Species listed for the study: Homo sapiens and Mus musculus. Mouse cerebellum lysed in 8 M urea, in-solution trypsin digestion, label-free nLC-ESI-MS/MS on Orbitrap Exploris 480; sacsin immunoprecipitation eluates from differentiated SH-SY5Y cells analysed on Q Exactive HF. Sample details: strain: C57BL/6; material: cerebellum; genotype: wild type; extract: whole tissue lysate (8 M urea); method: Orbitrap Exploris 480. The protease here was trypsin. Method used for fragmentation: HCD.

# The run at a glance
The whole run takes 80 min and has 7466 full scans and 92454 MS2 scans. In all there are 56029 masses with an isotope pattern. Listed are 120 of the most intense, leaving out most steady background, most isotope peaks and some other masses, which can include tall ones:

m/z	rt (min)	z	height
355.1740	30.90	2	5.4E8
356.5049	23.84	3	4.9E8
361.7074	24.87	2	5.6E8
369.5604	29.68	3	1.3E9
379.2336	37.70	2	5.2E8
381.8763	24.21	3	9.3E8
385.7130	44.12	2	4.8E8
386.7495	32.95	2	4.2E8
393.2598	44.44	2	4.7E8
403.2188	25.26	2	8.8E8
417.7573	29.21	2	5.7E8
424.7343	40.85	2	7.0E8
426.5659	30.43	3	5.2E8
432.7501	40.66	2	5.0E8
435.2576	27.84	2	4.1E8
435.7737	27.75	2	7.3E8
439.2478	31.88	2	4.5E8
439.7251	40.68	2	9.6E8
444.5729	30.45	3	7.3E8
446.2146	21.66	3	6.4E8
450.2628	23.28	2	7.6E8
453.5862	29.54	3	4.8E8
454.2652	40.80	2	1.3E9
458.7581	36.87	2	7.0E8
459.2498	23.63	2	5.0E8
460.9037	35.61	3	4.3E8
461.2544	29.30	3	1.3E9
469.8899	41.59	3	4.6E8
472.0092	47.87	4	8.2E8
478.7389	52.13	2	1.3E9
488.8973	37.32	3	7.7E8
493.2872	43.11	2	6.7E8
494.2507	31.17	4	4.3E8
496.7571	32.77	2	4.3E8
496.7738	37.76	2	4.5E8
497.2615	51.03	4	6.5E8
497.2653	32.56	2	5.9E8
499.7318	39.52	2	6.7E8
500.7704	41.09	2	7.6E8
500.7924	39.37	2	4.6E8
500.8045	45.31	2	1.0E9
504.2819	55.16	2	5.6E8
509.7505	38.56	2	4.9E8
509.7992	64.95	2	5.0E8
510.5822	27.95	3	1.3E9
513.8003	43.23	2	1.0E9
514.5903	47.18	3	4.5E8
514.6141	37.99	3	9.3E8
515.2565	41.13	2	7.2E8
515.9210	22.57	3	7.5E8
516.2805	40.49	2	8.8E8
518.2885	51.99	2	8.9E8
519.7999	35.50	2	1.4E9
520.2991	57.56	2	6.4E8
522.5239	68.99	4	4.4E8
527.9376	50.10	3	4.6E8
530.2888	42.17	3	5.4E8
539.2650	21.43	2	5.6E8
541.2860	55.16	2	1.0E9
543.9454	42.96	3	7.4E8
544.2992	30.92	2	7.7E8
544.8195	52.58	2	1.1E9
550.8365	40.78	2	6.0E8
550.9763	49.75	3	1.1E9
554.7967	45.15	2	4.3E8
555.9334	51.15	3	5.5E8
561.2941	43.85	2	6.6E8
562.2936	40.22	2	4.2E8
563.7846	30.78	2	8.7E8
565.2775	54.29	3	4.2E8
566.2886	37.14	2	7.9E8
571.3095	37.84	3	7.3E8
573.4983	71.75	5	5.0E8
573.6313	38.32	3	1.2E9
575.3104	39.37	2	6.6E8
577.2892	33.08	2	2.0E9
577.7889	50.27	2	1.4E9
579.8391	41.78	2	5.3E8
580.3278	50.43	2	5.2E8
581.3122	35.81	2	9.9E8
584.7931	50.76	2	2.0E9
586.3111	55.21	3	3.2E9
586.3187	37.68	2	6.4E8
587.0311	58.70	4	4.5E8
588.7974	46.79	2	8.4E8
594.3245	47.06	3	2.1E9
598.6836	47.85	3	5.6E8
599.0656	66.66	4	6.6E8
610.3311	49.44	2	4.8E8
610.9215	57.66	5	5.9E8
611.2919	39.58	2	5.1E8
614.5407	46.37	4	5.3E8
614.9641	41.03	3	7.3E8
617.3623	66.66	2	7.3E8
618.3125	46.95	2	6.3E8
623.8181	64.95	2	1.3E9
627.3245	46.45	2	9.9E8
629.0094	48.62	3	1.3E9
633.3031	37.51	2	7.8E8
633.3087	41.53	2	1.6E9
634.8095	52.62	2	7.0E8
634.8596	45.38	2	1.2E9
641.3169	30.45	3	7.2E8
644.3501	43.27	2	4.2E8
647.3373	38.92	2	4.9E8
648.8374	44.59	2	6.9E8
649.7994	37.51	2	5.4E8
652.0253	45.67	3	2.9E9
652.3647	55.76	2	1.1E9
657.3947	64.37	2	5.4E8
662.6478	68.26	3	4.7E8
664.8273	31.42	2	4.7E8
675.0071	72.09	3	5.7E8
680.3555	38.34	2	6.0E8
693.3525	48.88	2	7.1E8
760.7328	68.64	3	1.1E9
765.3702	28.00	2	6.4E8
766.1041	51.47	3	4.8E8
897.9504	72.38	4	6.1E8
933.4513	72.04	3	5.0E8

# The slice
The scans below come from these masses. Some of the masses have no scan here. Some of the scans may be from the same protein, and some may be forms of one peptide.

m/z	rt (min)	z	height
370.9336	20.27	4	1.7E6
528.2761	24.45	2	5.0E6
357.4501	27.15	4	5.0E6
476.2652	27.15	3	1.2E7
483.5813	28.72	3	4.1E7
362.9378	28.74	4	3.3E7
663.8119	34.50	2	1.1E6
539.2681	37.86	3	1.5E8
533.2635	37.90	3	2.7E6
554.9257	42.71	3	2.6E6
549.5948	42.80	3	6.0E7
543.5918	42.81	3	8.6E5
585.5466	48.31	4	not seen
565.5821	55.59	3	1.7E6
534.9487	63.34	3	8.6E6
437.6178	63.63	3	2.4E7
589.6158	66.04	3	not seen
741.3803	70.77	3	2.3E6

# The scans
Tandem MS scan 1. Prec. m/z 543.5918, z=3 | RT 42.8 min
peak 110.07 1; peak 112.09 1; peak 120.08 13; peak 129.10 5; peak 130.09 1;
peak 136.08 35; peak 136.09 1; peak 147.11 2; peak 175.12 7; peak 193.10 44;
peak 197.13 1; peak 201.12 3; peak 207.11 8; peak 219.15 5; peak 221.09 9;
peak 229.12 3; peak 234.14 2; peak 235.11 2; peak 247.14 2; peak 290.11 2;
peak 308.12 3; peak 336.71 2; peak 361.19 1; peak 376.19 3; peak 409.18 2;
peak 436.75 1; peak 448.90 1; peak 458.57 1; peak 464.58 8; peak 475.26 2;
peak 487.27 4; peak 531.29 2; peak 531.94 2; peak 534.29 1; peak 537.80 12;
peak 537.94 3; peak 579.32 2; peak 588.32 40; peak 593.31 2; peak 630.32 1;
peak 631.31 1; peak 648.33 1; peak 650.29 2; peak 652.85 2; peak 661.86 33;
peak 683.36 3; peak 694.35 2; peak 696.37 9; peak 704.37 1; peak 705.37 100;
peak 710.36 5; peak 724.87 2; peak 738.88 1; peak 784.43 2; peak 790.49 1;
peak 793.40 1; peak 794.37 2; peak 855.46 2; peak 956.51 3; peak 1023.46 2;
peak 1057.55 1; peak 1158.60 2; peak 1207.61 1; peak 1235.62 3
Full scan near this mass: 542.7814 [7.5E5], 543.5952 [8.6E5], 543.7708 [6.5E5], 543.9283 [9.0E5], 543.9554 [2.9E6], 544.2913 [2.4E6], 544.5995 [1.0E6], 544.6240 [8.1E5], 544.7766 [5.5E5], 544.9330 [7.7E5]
Peak annotations: 147.11 is y1 +K | 234.14 is y2 +S | 534.29 is y5 +ATQ | 648.33 is y6 +N | 1023.46 is y9 +T[-18.0106]EY | 247.14 is b2 +FV | 376.19 is b3 +E | 475.26 is b4 +V | 129.10 is y1-H2O | 130.09 is y1-NH3 | 630.32 is y6-H2O | 631.31 is y6-NH3 | 794.37 is y7-NH3 | 219.15 is a2 | 120.08 is immonium F | 136.08 is immonium Y
Interpretation: FVEVMT[-18.0106]EYNATQSK, tentative, 55%; else FVEVMTE[-18.0106]YNATQSK, speculative, 20%; else none of these, speculative, 25%
Source protein: Syntaxin-1B (Stx1b, P61264), if the peptide is right

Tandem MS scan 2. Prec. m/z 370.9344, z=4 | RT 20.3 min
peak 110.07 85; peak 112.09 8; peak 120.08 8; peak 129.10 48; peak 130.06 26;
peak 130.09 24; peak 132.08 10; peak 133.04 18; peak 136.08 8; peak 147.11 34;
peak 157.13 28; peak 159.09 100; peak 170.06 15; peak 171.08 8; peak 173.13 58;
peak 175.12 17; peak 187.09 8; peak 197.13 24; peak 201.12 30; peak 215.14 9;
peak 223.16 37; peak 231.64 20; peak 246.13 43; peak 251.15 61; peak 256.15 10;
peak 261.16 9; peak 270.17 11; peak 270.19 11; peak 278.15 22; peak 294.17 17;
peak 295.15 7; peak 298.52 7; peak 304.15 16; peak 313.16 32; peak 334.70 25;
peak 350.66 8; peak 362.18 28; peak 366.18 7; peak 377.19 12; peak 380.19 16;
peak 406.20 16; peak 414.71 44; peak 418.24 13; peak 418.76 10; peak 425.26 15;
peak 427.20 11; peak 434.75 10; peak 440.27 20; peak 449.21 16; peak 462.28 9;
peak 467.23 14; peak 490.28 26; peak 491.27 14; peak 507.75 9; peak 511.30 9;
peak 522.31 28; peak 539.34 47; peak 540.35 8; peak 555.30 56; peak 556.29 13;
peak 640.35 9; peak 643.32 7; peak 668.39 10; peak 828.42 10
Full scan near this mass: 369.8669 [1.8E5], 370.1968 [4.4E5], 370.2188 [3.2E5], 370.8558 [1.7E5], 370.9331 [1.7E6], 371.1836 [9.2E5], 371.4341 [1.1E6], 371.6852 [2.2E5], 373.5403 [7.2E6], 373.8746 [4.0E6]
Peak annotations: 147.11 is y1 +K | 418.24 is y3 +RD | 555.30 is y4 +H | 278.15 is y4²⁺ | 668.39 is y5 +I | 334.70 is y5²⁺ | 828.42 is y6 +C[+57.0215] | 414.71 is y6²⁺ | 507.75 is y7²⁺ +W | 251.15 is b2 +HL | 380.19 is b3 +E | 467.23 is b4 +S | 129.10 is y1-H2O | 130.09 is y1-NH3 | 406.20 is y6-NH3²⁺ | 362.18 is b3-H2O | 449.21 is b4-H2O | 223.16 is a2 | 294.17 is int HR | 110.07 is immonium H | 112.09 is immonium R-NH3 | 133.04 is immonium C(cam) | 159.09 is immonium W
Interpretation: HLESWC[+57.0215]IHRDK, firm, 99%
Source protein: NADH dehydrogenase [ubiquinone] 1 beta subcomplex subunit 9 (Ndufb9, Q9CQJ8)

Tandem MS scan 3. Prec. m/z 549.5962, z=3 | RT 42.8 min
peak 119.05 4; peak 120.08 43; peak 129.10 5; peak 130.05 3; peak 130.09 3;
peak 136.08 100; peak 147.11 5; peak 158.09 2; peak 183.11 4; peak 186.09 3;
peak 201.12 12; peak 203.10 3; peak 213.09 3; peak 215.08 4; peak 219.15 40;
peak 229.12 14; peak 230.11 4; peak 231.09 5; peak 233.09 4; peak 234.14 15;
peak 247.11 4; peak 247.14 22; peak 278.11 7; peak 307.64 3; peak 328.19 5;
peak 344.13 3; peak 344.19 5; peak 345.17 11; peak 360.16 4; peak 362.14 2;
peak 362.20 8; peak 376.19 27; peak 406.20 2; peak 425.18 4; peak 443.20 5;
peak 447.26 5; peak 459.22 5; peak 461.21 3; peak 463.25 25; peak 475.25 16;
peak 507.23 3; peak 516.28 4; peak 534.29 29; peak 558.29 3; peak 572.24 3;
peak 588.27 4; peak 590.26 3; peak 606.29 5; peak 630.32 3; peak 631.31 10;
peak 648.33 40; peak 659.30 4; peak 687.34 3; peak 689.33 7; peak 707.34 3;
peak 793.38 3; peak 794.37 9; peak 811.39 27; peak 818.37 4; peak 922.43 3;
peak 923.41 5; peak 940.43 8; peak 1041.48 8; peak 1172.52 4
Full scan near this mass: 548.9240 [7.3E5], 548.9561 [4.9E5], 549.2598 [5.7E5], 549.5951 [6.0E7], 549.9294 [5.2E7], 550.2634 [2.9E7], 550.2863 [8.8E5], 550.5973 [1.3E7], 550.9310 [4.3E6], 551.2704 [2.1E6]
Peak annotations: 147.11 is y1 +K | 234.14 is y2 +S | 362.20 is y3 +Q | 463.25 is y4 +T | 534.29 is y5 +A | 648.33 is y6 +N | 811.39 is y7 +Y | 406.20 is y7²⁺ | 940.43 is y8 +E | 1041.48 is y9 +T | 1172.52 is y10 +M | 247.14 is b2 +FV | 376.19 is b3 +E | 475.25 is b4 +V | 606.29 is b5 +M | 707.34 is b6 +T | 129.10 is y1-H2O | 130.09 is y1-NH3 | 344.19 is y3-H2O | 345.17 is y3-NH3 | 516.28 is y5-H2O | 630.32 is y6-H2O | 631.31 is y6-NH3 | 793.38 is y7-H2O | 794.37 is y7-NH3 | 922.43 is y8-H2O | 923.41 is y8-NH3 | 689.33 is b6-H2O | 818.37 is b7-H2O | 219.15 is a2 | 447.26 is a4 | 158.09 is int NA-CO | 186.09 is int NA | 201.12 is int VE-CO | 215.08 is int MT-H2O | 229.12 is int VE | 230.11 is int TQ | 233.09 is int MT | 278.11 is int YN | 328.19 is int VEV | 360.16 is int EVM | 459.22 is int VEVM | 120.08 is immonium F | 136.08 is immonium Y
Interpretation: FVEVMTEYNATQSK, firm, 99%
Source protein: Syntaxin-1B (Stx1b, P61264)

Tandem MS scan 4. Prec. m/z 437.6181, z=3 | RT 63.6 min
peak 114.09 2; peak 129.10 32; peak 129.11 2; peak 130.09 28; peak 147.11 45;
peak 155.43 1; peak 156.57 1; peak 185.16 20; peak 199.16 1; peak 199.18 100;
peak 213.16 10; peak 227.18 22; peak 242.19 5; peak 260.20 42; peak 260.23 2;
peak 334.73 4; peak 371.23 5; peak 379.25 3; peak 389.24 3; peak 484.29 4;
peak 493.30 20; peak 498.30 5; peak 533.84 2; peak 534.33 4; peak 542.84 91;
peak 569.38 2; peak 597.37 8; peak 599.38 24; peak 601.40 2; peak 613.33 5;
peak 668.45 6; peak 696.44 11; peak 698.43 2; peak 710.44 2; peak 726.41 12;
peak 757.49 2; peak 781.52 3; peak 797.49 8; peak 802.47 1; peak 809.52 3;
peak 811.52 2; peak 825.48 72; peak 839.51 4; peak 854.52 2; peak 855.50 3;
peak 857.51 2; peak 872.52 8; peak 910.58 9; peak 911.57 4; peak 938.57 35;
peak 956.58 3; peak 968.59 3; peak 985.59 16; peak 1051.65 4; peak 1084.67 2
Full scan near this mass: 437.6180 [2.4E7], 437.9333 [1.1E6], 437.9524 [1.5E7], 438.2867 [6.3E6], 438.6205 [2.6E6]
Peak annotations: 147.11 is y1 +K | 260.20 is y2 +L | 389.24 is y3 +E | 601.40 is y5 +LV | 757.49 is y6 +R | 379.25 is y6²⁺ | 872.52 is y7 +D | 985.59 is y8 +L | 493.30 is y8²⁺ | 1084.67 is y9 +V | 542.84 is y9²⁺ | 599.38 is y10²⁺ +I | 227.18 is b2 +LI | 1051.65 is b9 | 129.10 is y1-H2O | 130.09 is y1-NH3 | 242.19 is y2-H2O | 371.23 is y3-H2O | 855.50 is y7-NH3 | 533.84 is y9-H2O²⁺ | 199.18 is a2 | 185.16 is int IV-CO | 213.16 is int IV | 484.29 is int VLDR | 498.30 is int LDRL | 129.11 is immonium R
Interpretation: LIVLDRLVELK, firm, 99%
Source protein: Coatomer subunit beta (Copb1, Q9JIF7)

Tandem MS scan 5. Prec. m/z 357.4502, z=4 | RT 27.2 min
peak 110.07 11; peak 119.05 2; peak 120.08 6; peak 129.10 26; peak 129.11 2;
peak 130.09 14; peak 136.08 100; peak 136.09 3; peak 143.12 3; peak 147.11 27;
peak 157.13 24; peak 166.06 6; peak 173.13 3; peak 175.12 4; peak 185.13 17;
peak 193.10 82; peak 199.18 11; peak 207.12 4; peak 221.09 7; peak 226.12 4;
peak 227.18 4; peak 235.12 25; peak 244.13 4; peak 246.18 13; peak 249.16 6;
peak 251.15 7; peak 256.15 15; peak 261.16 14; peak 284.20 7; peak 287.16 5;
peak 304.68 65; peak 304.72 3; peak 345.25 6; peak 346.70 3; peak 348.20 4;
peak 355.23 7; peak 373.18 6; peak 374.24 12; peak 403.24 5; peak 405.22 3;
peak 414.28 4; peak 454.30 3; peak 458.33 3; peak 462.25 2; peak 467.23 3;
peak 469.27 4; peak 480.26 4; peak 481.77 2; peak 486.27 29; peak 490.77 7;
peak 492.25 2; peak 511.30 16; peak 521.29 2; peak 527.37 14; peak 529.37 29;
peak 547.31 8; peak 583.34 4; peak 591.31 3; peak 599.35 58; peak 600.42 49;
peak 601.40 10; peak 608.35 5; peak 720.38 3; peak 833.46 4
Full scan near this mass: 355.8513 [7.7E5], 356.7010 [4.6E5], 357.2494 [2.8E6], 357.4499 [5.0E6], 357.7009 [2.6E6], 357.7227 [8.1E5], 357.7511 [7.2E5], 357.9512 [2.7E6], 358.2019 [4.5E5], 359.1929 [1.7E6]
Peak annotations: 147.11 is y1 +K | 261.16 is y2 +N | 374.24 is y3 +L | 511.30 is y4 +H | 256.15 is y4²⁺ | 608.35 is y5 +P | 304.68 is y5²⁺ | 490.77 is y8²⁺ +TRD | 547.31 is y9²⁺ +L | 221.09 is b2 +GY | 129.10 is y1-H2O | 130.09 is y1-NH3 | 244.13 is y2-NH3 | 481.77 is y8-H2O²⁺ | 193.10 is a2 | 199.18 is int LL-CO | 207.12 is int PH-CO | 227.18 is int LL | 235.12 is int PH | 251.15 is int HL | 348.20 is int PHL | 373.18 is int TRD | 462.25 is int PHLN | 486.27 is int LTRD | 110.07 is immonium H | 129.11 is immonium R | 136.08 is immonium Y
Interpretation: GYLLTRDPHLNK, firm, 99%
Source protein: NADP-dependent malic enzyme (Me1, P06801)

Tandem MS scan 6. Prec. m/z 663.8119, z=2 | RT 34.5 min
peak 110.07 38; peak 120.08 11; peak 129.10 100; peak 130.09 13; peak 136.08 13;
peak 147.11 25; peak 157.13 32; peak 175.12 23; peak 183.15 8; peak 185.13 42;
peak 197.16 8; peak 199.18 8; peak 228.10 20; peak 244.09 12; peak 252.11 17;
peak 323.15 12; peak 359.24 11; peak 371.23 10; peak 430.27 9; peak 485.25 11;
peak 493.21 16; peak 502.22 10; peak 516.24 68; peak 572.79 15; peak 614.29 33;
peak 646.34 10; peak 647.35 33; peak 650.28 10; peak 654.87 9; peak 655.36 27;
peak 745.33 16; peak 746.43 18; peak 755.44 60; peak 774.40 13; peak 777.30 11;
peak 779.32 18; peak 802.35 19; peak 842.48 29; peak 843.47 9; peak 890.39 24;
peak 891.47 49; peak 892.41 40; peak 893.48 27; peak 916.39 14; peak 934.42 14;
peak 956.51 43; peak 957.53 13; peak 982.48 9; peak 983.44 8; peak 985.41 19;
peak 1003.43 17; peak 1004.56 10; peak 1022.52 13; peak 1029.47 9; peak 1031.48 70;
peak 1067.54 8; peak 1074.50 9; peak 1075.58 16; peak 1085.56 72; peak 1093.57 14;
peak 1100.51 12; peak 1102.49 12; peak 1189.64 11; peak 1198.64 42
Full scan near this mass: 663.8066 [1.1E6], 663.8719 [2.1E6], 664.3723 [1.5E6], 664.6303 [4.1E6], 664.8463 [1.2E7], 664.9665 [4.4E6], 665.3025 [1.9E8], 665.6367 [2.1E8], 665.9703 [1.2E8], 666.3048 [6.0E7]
Peak annotations: nothing assigned
Interpretation: unknown
Some peaks fit a peptide that may have been co-isolated: KLENSPLGEALR [z=2] - 175.12 is y1 | 359.24 is y3 | 371.23 is b3 | 755.44 is y7 | 842.48 is y8 | 956.51 is y9 | 1085.56 is y10 | 1198.64 is y11

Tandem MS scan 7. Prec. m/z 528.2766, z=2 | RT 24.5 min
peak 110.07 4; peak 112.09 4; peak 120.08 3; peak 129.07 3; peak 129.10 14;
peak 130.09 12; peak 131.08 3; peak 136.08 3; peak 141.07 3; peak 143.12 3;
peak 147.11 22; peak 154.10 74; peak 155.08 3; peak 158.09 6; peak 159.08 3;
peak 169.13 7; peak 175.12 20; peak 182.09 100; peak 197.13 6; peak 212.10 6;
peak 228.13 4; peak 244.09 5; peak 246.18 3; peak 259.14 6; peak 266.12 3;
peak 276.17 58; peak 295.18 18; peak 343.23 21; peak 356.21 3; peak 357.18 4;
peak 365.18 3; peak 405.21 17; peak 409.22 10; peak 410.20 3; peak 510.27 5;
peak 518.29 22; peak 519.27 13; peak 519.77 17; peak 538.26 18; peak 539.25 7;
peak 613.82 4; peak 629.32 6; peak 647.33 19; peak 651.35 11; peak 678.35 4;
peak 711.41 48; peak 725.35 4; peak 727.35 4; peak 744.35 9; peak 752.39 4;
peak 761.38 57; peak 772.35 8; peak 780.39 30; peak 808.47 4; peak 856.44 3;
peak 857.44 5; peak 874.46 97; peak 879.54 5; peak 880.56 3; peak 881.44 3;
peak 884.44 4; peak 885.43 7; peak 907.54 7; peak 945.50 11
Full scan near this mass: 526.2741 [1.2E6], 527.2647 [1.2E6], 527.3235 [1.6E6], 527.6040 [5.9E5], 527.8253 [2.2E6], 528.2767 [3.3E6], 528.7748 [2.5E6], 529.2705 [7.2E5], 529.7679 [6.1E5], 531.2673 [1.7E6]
Peak annotations: nothing assigned
Interpretation: unidentified

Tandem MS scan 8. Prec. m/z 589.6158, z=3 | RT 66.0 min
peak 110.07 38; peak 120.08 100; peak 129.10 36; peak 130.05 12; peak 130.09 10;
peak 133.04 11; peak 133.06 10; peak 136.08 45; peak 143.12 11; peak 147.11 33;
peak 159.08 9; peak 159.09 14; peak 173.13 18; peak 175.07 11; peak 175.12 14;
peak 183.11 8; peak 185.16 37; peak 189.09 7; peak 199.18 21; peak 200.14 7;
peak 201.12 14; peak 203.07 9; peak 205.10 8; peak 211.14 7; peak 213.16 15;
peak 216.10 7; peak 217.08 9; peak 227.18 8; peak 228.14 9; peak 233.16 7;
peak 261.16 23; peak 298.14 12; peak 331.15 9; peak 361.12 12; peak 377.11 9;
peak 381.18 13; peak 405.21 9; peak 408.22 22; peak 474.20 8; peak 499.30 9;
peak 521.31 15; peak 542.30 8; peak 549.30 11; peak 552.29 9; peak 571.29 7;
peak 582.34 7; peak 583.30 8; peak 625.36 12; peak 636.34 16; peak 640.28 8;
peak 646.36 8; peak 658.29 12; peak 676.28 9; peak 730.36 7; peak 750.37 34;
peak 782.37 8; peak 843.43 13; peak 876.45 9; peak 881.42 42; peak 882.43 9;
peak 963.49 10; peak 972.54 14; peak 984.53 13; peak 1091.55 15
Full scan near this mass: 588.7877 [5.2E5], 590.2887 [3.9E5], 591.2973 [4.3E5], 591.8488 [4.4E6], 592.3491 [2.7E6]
Peak annotations: 147.11 is y1 +K | 261.16 is y2 +N | 408.22 is y3 +F | 521.31 is y4 +I | 636.34 is y5 +D | 750.37 is y6 +N | 881.42 is y7 +M | 1091.55 is y9 +PL | 213.16 is b2 +VL | 129.10 is y1-H2O | 130.09 is y1-NH3 | 658.29 is b6-H2O | 185.16 is a2 | 361.12 is int MND | 377.11 is int SEC[+57.0215] | 120.08 is immonium F | 133.04 is immonium C(cam)
Interpretation: VLSEC[+57.0215]SPLMNDIFNK, good, 90%
Source protein: Coatomer subunit beta (Copb1, Q9JIF7)

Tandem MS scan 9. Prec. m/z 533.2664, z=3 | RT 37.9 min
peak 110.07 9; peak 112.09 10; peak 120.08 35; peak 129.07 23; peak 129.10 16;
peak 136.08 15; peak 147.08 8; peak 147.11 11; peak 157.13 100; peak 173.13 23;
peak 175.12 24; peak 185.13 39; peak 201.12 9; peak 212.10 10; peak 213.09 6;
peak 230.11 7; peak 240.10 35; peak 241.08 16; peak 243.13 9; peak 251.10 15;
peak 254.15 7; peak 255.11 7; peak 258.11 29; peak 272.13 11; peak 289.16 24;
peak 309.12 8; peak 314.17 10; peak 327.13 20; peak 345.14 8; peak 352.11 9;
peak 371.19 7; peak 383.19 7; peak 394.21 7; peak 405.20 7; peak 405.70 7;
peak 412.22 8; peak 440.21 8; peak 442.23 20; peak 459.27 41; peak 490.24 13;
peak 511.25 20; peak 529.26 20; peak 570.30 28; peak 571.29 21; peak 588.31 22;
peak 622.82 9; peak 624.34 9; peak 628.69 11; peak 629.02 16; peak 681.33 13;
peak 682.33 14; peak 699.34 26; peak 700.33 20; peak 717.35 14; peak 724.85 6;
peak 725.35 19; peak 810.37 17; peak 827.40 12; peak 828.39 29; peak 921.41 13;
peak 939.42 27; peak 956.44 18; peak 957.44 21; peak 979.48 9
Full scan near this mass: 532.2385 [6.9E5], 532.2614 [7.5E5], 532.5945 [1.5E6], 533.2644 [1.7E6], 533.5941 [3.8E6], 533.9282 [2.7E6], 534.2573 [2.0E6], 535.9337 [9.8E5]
Peak annotations: nothing assigned
Interpretation: unknown

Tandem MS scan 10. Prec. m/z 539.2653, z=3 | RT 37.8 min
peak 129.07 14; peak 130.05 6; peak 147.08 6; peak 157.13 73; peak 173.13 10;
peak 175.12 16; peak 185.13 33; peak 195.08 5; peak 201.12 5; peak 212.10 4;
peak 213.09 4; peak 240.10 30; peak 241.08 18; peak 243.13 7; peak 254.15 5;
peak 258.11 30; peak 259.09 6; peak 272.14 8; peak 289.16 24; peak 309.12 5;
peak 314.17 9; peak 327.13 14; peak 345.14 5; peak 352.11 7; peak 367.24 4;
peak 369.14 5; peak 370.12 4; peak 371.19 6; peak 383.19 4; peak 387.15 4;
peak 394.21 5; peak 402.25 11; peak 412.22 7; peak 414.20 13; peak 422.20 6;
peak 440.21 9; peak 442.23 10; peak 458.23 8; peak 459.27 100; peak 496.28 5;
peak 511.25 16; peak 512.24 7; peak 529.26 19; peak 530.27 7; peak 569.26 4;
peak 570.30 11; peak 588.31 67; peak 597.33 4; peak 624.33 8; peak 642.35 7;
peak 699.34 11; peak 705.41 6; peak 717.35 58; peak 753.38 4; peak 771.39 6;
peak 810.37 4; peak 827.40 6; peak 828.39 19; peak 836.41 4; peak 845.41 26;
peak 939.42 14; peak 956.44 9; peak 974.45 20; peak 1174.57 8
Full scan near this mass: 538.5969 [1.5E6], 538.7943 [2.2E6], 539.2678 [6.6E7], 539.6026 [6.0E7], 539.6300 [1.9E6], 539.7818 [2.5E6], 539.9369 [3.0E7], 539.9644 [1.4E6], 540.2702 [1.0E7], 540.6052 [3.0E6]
Peak annotations: 175.12 is y1 +R | 289.16 is y2 +N | 402.25 is y3 +L | 459.27 is y4 +G | 588.31 is y5 +E | 717.35 is y6 +E | 845.41 is y7 +Q | 974.45 is y8 +E | 1174.57 is y10 +SI | 185.13 is b2 +AI | 314.17 is b3 +E | 442.23 is b4 +Q | 529.26 is b5 +S | 642.35 is b6 +I | 771.39 is b7 +E | 272.14 is y2-NH3 | 570.30 is y5-H2O | 699.34 is y6-H2O | 827.40 is y7-H2O | 828.39 is y7-NH3 | 414.20 is y7-H2O²⁺ | 956.44 is y8-H2O | 511.25 is b5-H2O | 624.33 is b6-H2O | 753.38 is b7-H2O | 157.13 is a2 | 173.13 is int SI-CO | 201.12 is int SI | 240.10 is int EQ-H2O | 241.08 is int EE-H2O | 243.13 is int IE | 258.11 is int EQ | 259.09 is int EE | 369.14 is int EQE-H2O | 371.19 is int IEQ | 387.15 is int EQE | 458.23 is int IEQS
Interpretation: AIEQSIEQEEGLNR, good, 90%
Source protein: Syntaxin-1B (Stx1b, P61264)

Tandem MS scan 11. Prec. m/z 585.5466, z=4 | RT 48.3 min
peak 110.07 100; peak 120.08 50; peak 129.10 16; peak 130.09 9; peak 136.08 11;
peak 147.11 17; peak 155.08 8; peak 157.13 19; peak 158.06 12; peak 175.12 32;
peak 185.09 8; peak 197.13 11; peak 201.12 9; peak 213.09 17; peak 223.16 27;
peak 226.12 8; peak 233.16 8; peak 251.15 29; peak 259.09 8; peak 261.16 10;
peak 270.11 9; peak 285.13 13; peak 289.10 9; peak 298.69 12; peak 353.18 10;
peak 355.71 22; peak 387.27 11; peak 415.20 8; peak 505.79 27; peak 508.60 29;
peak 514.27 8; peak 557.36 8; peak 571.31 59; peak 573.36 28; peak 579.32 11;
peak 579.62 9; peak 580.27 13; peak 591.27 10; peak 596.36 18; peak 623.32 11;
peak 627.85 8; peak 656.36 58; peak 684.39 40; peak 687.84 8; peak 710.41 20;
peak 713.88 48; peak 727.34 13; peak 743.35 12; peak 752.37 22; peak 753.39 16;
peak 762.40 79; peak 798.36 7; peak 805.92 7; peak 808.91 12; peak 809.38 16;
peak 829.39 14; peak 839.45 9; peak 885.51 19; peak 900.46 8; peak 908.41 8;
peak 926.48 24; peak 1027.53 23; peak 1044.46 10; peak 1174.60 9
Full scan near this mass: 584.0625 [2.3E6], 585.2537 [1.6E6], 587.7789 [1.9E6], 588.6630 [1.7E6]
Peak annotations: 175.12 is y1 +R | 596.36 is y5 | 298.69 is y5²⁺ | 505.79 is y9²⁺ | 571.31 is y10²⁺ +M | 627.85 is y11²⁺ +I | 656.36 is y12²⁺ +G | 713.88 is y13²⁺ +D | 762.40 is y14²⁺ +P | 508.60 is y14³⁺ | 805.92 is y15²⁺ +S | 753.39 is y14-H2O²⁺ | 353.18 is b3-NH3 | 798.36 is b7-H2O | 270.11 is int PDG
Interpretation: QLQEETSPDGIMTEALPPARR, good, 90%
Source protein: NADH dehydrogenase [ubiquinone] 1 beta subcomplex subunit 9 (Ndufb9, Q9CQJ8)

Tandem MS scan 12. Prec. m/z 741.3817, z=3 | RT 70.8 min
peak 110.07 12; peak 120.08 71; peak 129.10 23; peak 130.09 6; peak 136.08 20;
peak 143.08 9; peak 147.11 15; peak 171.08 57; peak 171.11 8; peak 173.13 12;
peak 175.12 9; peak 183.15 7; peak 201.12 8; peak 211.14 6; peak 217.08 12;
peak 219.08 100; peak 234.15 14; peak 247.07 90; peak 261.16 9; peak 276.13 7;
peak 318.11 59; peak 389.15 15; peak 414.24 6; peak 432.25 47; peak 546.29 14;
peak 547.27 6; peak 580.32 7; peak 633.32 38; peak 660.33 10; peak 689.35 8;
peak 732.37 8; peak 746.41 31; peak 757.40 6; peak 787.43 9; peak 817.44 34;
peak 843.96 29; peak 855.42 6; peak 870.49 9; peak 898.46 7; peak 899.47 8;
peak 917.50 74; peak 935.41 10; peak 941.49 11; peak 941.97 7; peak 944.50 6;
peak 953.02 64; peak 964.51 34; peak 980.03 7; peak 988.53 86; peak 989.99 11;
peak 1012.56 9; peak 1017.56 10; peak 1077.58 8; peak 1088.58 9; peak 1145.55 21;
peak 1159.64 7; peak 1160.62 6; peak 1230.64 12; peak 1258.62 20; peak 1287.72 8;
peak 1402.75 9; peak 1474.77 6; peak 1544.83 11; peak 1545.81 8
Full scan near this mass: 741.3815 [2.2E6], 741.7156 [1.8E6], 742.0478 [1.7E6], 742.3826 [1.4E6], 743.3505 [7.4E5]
Peak annotations: 147.11 is y1 +K | 234.15 is y2 +S | 432.25 is y4 +PT | 546.29 is y5 +N | 633.32 is y6 +S | 746.41 is y7 +L | 817.44 is y8 +A | 964.51 is y9 +F | 1077.58 is y10 +I | 1287.72 is y12 +PI | 843.96 is y15²⁺ +NER | 917.50 is y16²⁺ +F | 953.02 is y17²⁺ +A | 988.53 is y18²⁺ +A | 247.07 is b2 +DM | 318.11 is b3 +A | 389.15 is b4 +A | 935.41 is b8 | 1145.55 is b10 +PI | 1258.62 is b11 +I | 129.10 is y1-H2O | 130.09 is y1-NH3 | 414.24 is y4-H2O | 944.50 is y17-NH3²⁺ | 980.03 is y18-NH3²⁺ | 219.08 is a2 | 1230.64 is a11 | 143.08 is int AA | 173.13 is int LS-CO | 183.15 is int PI-CO | 201.12 is int LS | 211.14 is int PI | 261.16 is int IF | 120.08 is immonium F
Interpretation: DMAAFNERPIIFALSNPTSK, firm, 99%
Source protein: NADP-dependent malic enzyme (Me1, P06801)

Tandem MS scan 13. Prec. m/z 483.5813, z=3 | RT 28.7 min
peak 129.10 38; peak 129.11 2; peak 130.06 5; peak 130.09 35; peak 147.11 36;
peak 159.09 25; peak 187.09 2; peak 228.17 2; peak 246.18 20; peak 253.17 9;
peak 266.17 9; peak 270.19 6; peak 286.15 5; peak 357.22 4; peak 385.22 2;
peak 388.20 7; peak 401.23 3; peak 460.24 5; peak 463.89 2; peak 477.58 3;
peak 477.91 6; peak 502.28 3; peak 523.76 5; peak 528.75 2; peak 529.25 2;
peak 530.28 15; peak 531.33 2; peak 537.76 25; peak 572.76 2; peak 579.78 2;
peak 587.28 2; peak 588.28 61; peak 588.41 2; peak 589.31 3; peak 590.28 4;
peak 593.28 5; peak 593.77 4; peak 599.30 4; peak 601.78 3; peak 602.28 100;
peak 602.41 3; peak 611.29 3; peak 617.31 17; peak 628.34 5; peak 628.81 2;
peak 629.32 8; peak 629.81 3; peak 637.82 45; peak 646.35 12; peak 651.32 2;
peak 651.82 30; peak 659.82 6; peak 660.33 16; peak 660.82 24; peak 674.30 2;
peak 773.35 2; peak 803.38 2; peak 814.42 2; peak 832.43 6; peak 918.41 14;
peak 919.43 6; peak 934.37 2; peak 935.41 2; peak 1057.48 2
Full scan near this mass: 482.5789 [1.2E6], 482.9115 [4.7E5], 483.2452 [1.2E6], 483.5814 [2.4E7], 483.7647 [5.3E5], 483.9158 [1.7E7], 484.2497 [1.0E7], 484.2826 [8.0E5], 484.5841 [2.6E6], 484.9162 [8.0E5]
Peak annotations: 147.11 is y1 +K | 246.18 is y2 +V | 531.33 is y4 +RE | 266.17 is y4²⁺ | 646.35 is y5 +D | 832.43 is y6 +W | 460.24 is y7²⁺ +S | 590.28 is y9²⁺ +ME | 270.19 is b2 +LR | 401.23 is b3 +M | 530.28 is b4 +E | 617.31 is b5 +S | 803.38 is b6 +W | 918.41 is b7 +D | 537.76 is b8²⁺ +R | 602.28 is b9²⁺ +E | 651.82 is b10²⁺ +V | 129.10 is y1-H2O | 130.09 is y1-NH3 | 228.17 is y2-H2O | 628.34 is y5-H2O | 629.32 is y5-NH3 | 814.42 is y6-H2O | 659.82 is y10-NH3²⁺ | 253.17 is b2-NH3 | 599.30 is b5-H2O | 1057.48 is b8-NH3 | 528.75 is b8-H2O²⁺ | 529.25 is b8-NH3²⁺ | 593.28 is b9-H2O²⁺ | 593.77 is b9-NH3²⁺ | 502.28 is a4 | 589.31 is a5 | 477.58 is precursor-H2O³⁺ | 477.91 is precursor-NH3³⁺ | 286.15 is int RE | 385.22 is int REV | 129.11 is immonium R | 159.09 is immonium W
Interpretation: LRMESWDREVK, firm, 99%
Source protein: NADH dehydrogenase [ubiquinone] 1 beta subcomplex subunit 9 (Ndufb9, Q9CQJ8)

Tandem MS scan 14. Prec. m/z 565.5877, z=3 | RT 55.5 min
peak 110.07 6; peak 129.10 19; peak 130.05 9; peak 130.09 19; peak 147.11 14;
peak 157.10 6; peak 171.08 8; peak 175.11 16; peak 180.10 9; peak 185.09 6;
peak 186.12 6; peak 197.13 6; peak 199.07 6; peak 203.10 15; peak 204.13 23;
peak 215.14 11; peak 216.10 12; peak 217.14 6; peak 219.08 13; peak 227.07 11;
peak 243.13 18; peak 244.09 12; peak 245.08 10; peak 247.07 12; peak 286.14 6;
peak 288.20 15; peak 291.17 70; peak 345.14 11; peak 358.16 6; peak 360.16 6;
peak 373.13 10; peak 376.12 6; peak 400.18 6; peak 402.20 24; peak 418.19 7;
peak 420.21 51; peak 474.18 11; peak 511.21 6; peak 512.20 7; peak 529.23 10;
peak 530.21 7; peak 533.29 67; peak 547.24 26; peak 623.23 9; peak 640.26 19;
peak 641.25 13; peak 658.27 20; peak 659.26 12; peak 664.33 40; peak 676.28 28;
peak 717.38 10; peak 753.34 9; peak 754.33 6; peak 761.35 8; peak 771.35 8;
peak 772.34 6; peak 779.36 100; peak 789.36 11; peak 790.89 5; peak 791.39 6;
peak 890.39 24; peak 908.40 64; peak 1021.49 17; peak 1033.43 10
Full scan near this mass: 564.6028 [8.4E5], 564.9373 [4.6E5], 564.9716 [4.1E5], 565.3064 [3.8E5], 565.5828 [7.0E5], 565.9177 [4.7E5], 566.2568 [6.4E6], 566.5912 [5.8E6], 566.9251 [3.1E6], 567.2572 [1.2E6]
Peak annotations: nothing assigned
Interpretation: unidentified

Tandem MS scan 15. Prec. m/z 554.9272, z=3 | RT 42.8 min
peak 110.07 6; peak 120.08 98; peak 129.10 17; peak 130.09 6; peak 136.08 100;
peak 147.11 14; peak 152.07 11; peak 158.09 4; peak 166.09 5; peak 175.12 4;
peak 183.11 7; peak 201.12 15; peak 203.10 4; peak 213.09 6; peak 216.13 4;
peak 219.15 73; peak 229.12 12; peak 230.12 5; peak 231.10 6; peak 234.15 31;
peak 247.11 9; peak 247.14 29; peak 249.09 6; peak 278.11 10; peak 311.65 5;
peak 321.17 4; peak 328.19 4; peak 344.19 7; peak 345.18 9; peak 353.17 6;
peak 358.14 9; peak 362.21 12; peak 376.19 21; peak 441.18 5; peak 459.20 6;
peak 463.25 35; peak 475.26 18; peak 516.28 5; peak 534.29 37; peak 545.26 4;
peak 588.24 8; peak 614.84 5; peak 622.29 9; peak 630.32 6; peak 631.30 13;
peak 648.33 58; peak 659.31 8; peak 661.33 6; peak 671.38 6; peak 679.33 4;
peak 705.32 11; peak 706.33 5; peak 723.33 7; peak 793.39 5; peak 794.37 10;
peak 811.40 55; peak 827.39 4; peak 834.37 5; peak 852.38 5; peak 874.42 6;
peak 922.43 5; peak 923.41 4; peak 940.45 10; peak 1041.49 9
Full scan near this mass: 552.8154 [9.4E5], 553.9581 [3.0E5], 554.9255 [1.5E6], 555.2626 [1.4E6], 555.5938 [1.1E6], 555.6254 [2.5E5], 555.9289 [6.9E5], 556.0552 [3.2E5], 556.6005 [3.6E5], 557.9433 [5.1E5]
Compared with scan 3, this peptide measures about 15.99 Da heavier. Recurring here: scan 3's y2, y3, y4, y5, y6, y7, y8 and y9. Shifted by that mass: that scan's b5 to 622.29, b6 to 723.33.
Peak annotations: 147.11 is y1 +K | 234.15 is y2 +S | 362.21 is y3 +Q | 463.25 is y4 +T | 534.29 is y5 +A | 648.33 is y6 +N | 811.40 is y7 +Y | 940.45 is y8 +E | 1041.49 is y9 +T | 247.14 is b2 +FV | 376.19 is b3 +E | 475.26 is b4 +V | 622.29 is b5 +M[+15.9949] | 723.33 is b6 +T | 852.38 is b7 +E | 129.10 is y1-H2O | 130.09 is y1-NH3 | 216.13 is y2-H2O | 344.19 is y3-H2O | 345.18 is y3-NH3 | 516.28 is y5-H2O | 630.32 is y6-H2O | 631.30 is y6-NH3 | 793.39 is y7-H2O | 794.37 is y7-NH3 | 922.43 is y8-H2O | 923.41 is y8-NH3 | 834.37 is b7-H2O | 219.15 is a2 | 201.12 is int VE-CO | 203.10 is int TE-CO | 213.09 is int TE-H2O | 229.12 is int VE | 230.12 is int TQ | 231.10 is int TE | 247.11 is int VM[+15.9949] | 249.09 is int M[+15.9949]T | 278.11 is int YN | 328.19 is int VEV | 120.08 is immonium F | 136.08 is immonium Y
Interpretation: FVEVM[+15.9949]TEYNATQSK, firm, 99%
Source protein: Syntaxin-1B (Stx1b, P61264)

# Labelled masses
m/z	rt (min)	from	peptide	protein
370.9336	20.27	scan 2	HLESWC[+57.0215]IHRDK	Ndufb9
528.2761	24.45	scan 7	unlabelled	-
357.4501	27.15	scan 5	GYLLTRDPHLNK	Me1
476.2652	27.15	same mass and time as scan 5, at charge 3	GYLLTRDPHLNK	Me1
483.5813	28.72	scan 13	LRMESWDREVK	Ndufb9
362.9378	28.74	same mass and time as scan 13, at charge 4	LRMESWDREVK	Ndufb9
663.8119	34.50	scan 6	unlabelled	-
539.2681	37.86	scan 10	AIEQSIEQEEGLNR	Stx1b
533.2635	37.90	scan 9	unlabelled	-
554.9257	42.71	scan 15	FVEVM[+15.9949]TEYNATQSK	Stx1b
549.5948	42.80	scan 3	FVEVMTEYNATQSK	Stx1b
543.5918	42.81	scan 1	FVEVMT[-18.0106]EYNATQSK (uncertain)	Stx1b, if the peptide is right
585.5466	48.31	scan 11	QLQEETSPDGIMTEALPPARR	Ndufb9
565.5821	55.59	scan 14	unlabelled	-
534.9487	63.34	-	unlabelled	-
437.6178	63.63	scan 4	LIVLDRLVELK	Copb1
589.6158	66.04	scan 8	VLSEC[+57.0215]SPLMNDIFNK	Copb1
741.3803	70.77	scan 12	DMAAFNERPIIFALSNPTSK	Me1

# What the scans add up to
- Scans 2, 11 and 13: 3 peptides of NADH dehydrogenase [ubiquinone] 1 beta subcomplex subunit 9 (Ndufb9, Q9CQJ8). These scans cover residues 26-36 and 128-159 of its 179 residues.
- Scans 3, 10 and 15: 2 peptides of Syntaxin-1B (Stx1b, P61264). These scans cover residues 94-107 and 126-139 of its 288 residues. Scan 1 may belong here too.
- Scans 4 and 8: 2 peptides of Coatomer subunit beta (Copb1, Q9JIF7). These scans cover residues 299-309 and 619-633 of its 953 residues.
- Scans 5 and 12: 2 peptides of NADP-dependent malic enzyme (Me1, P06801). These scans cover residues 15-26 and 393-412 of its 572 residues.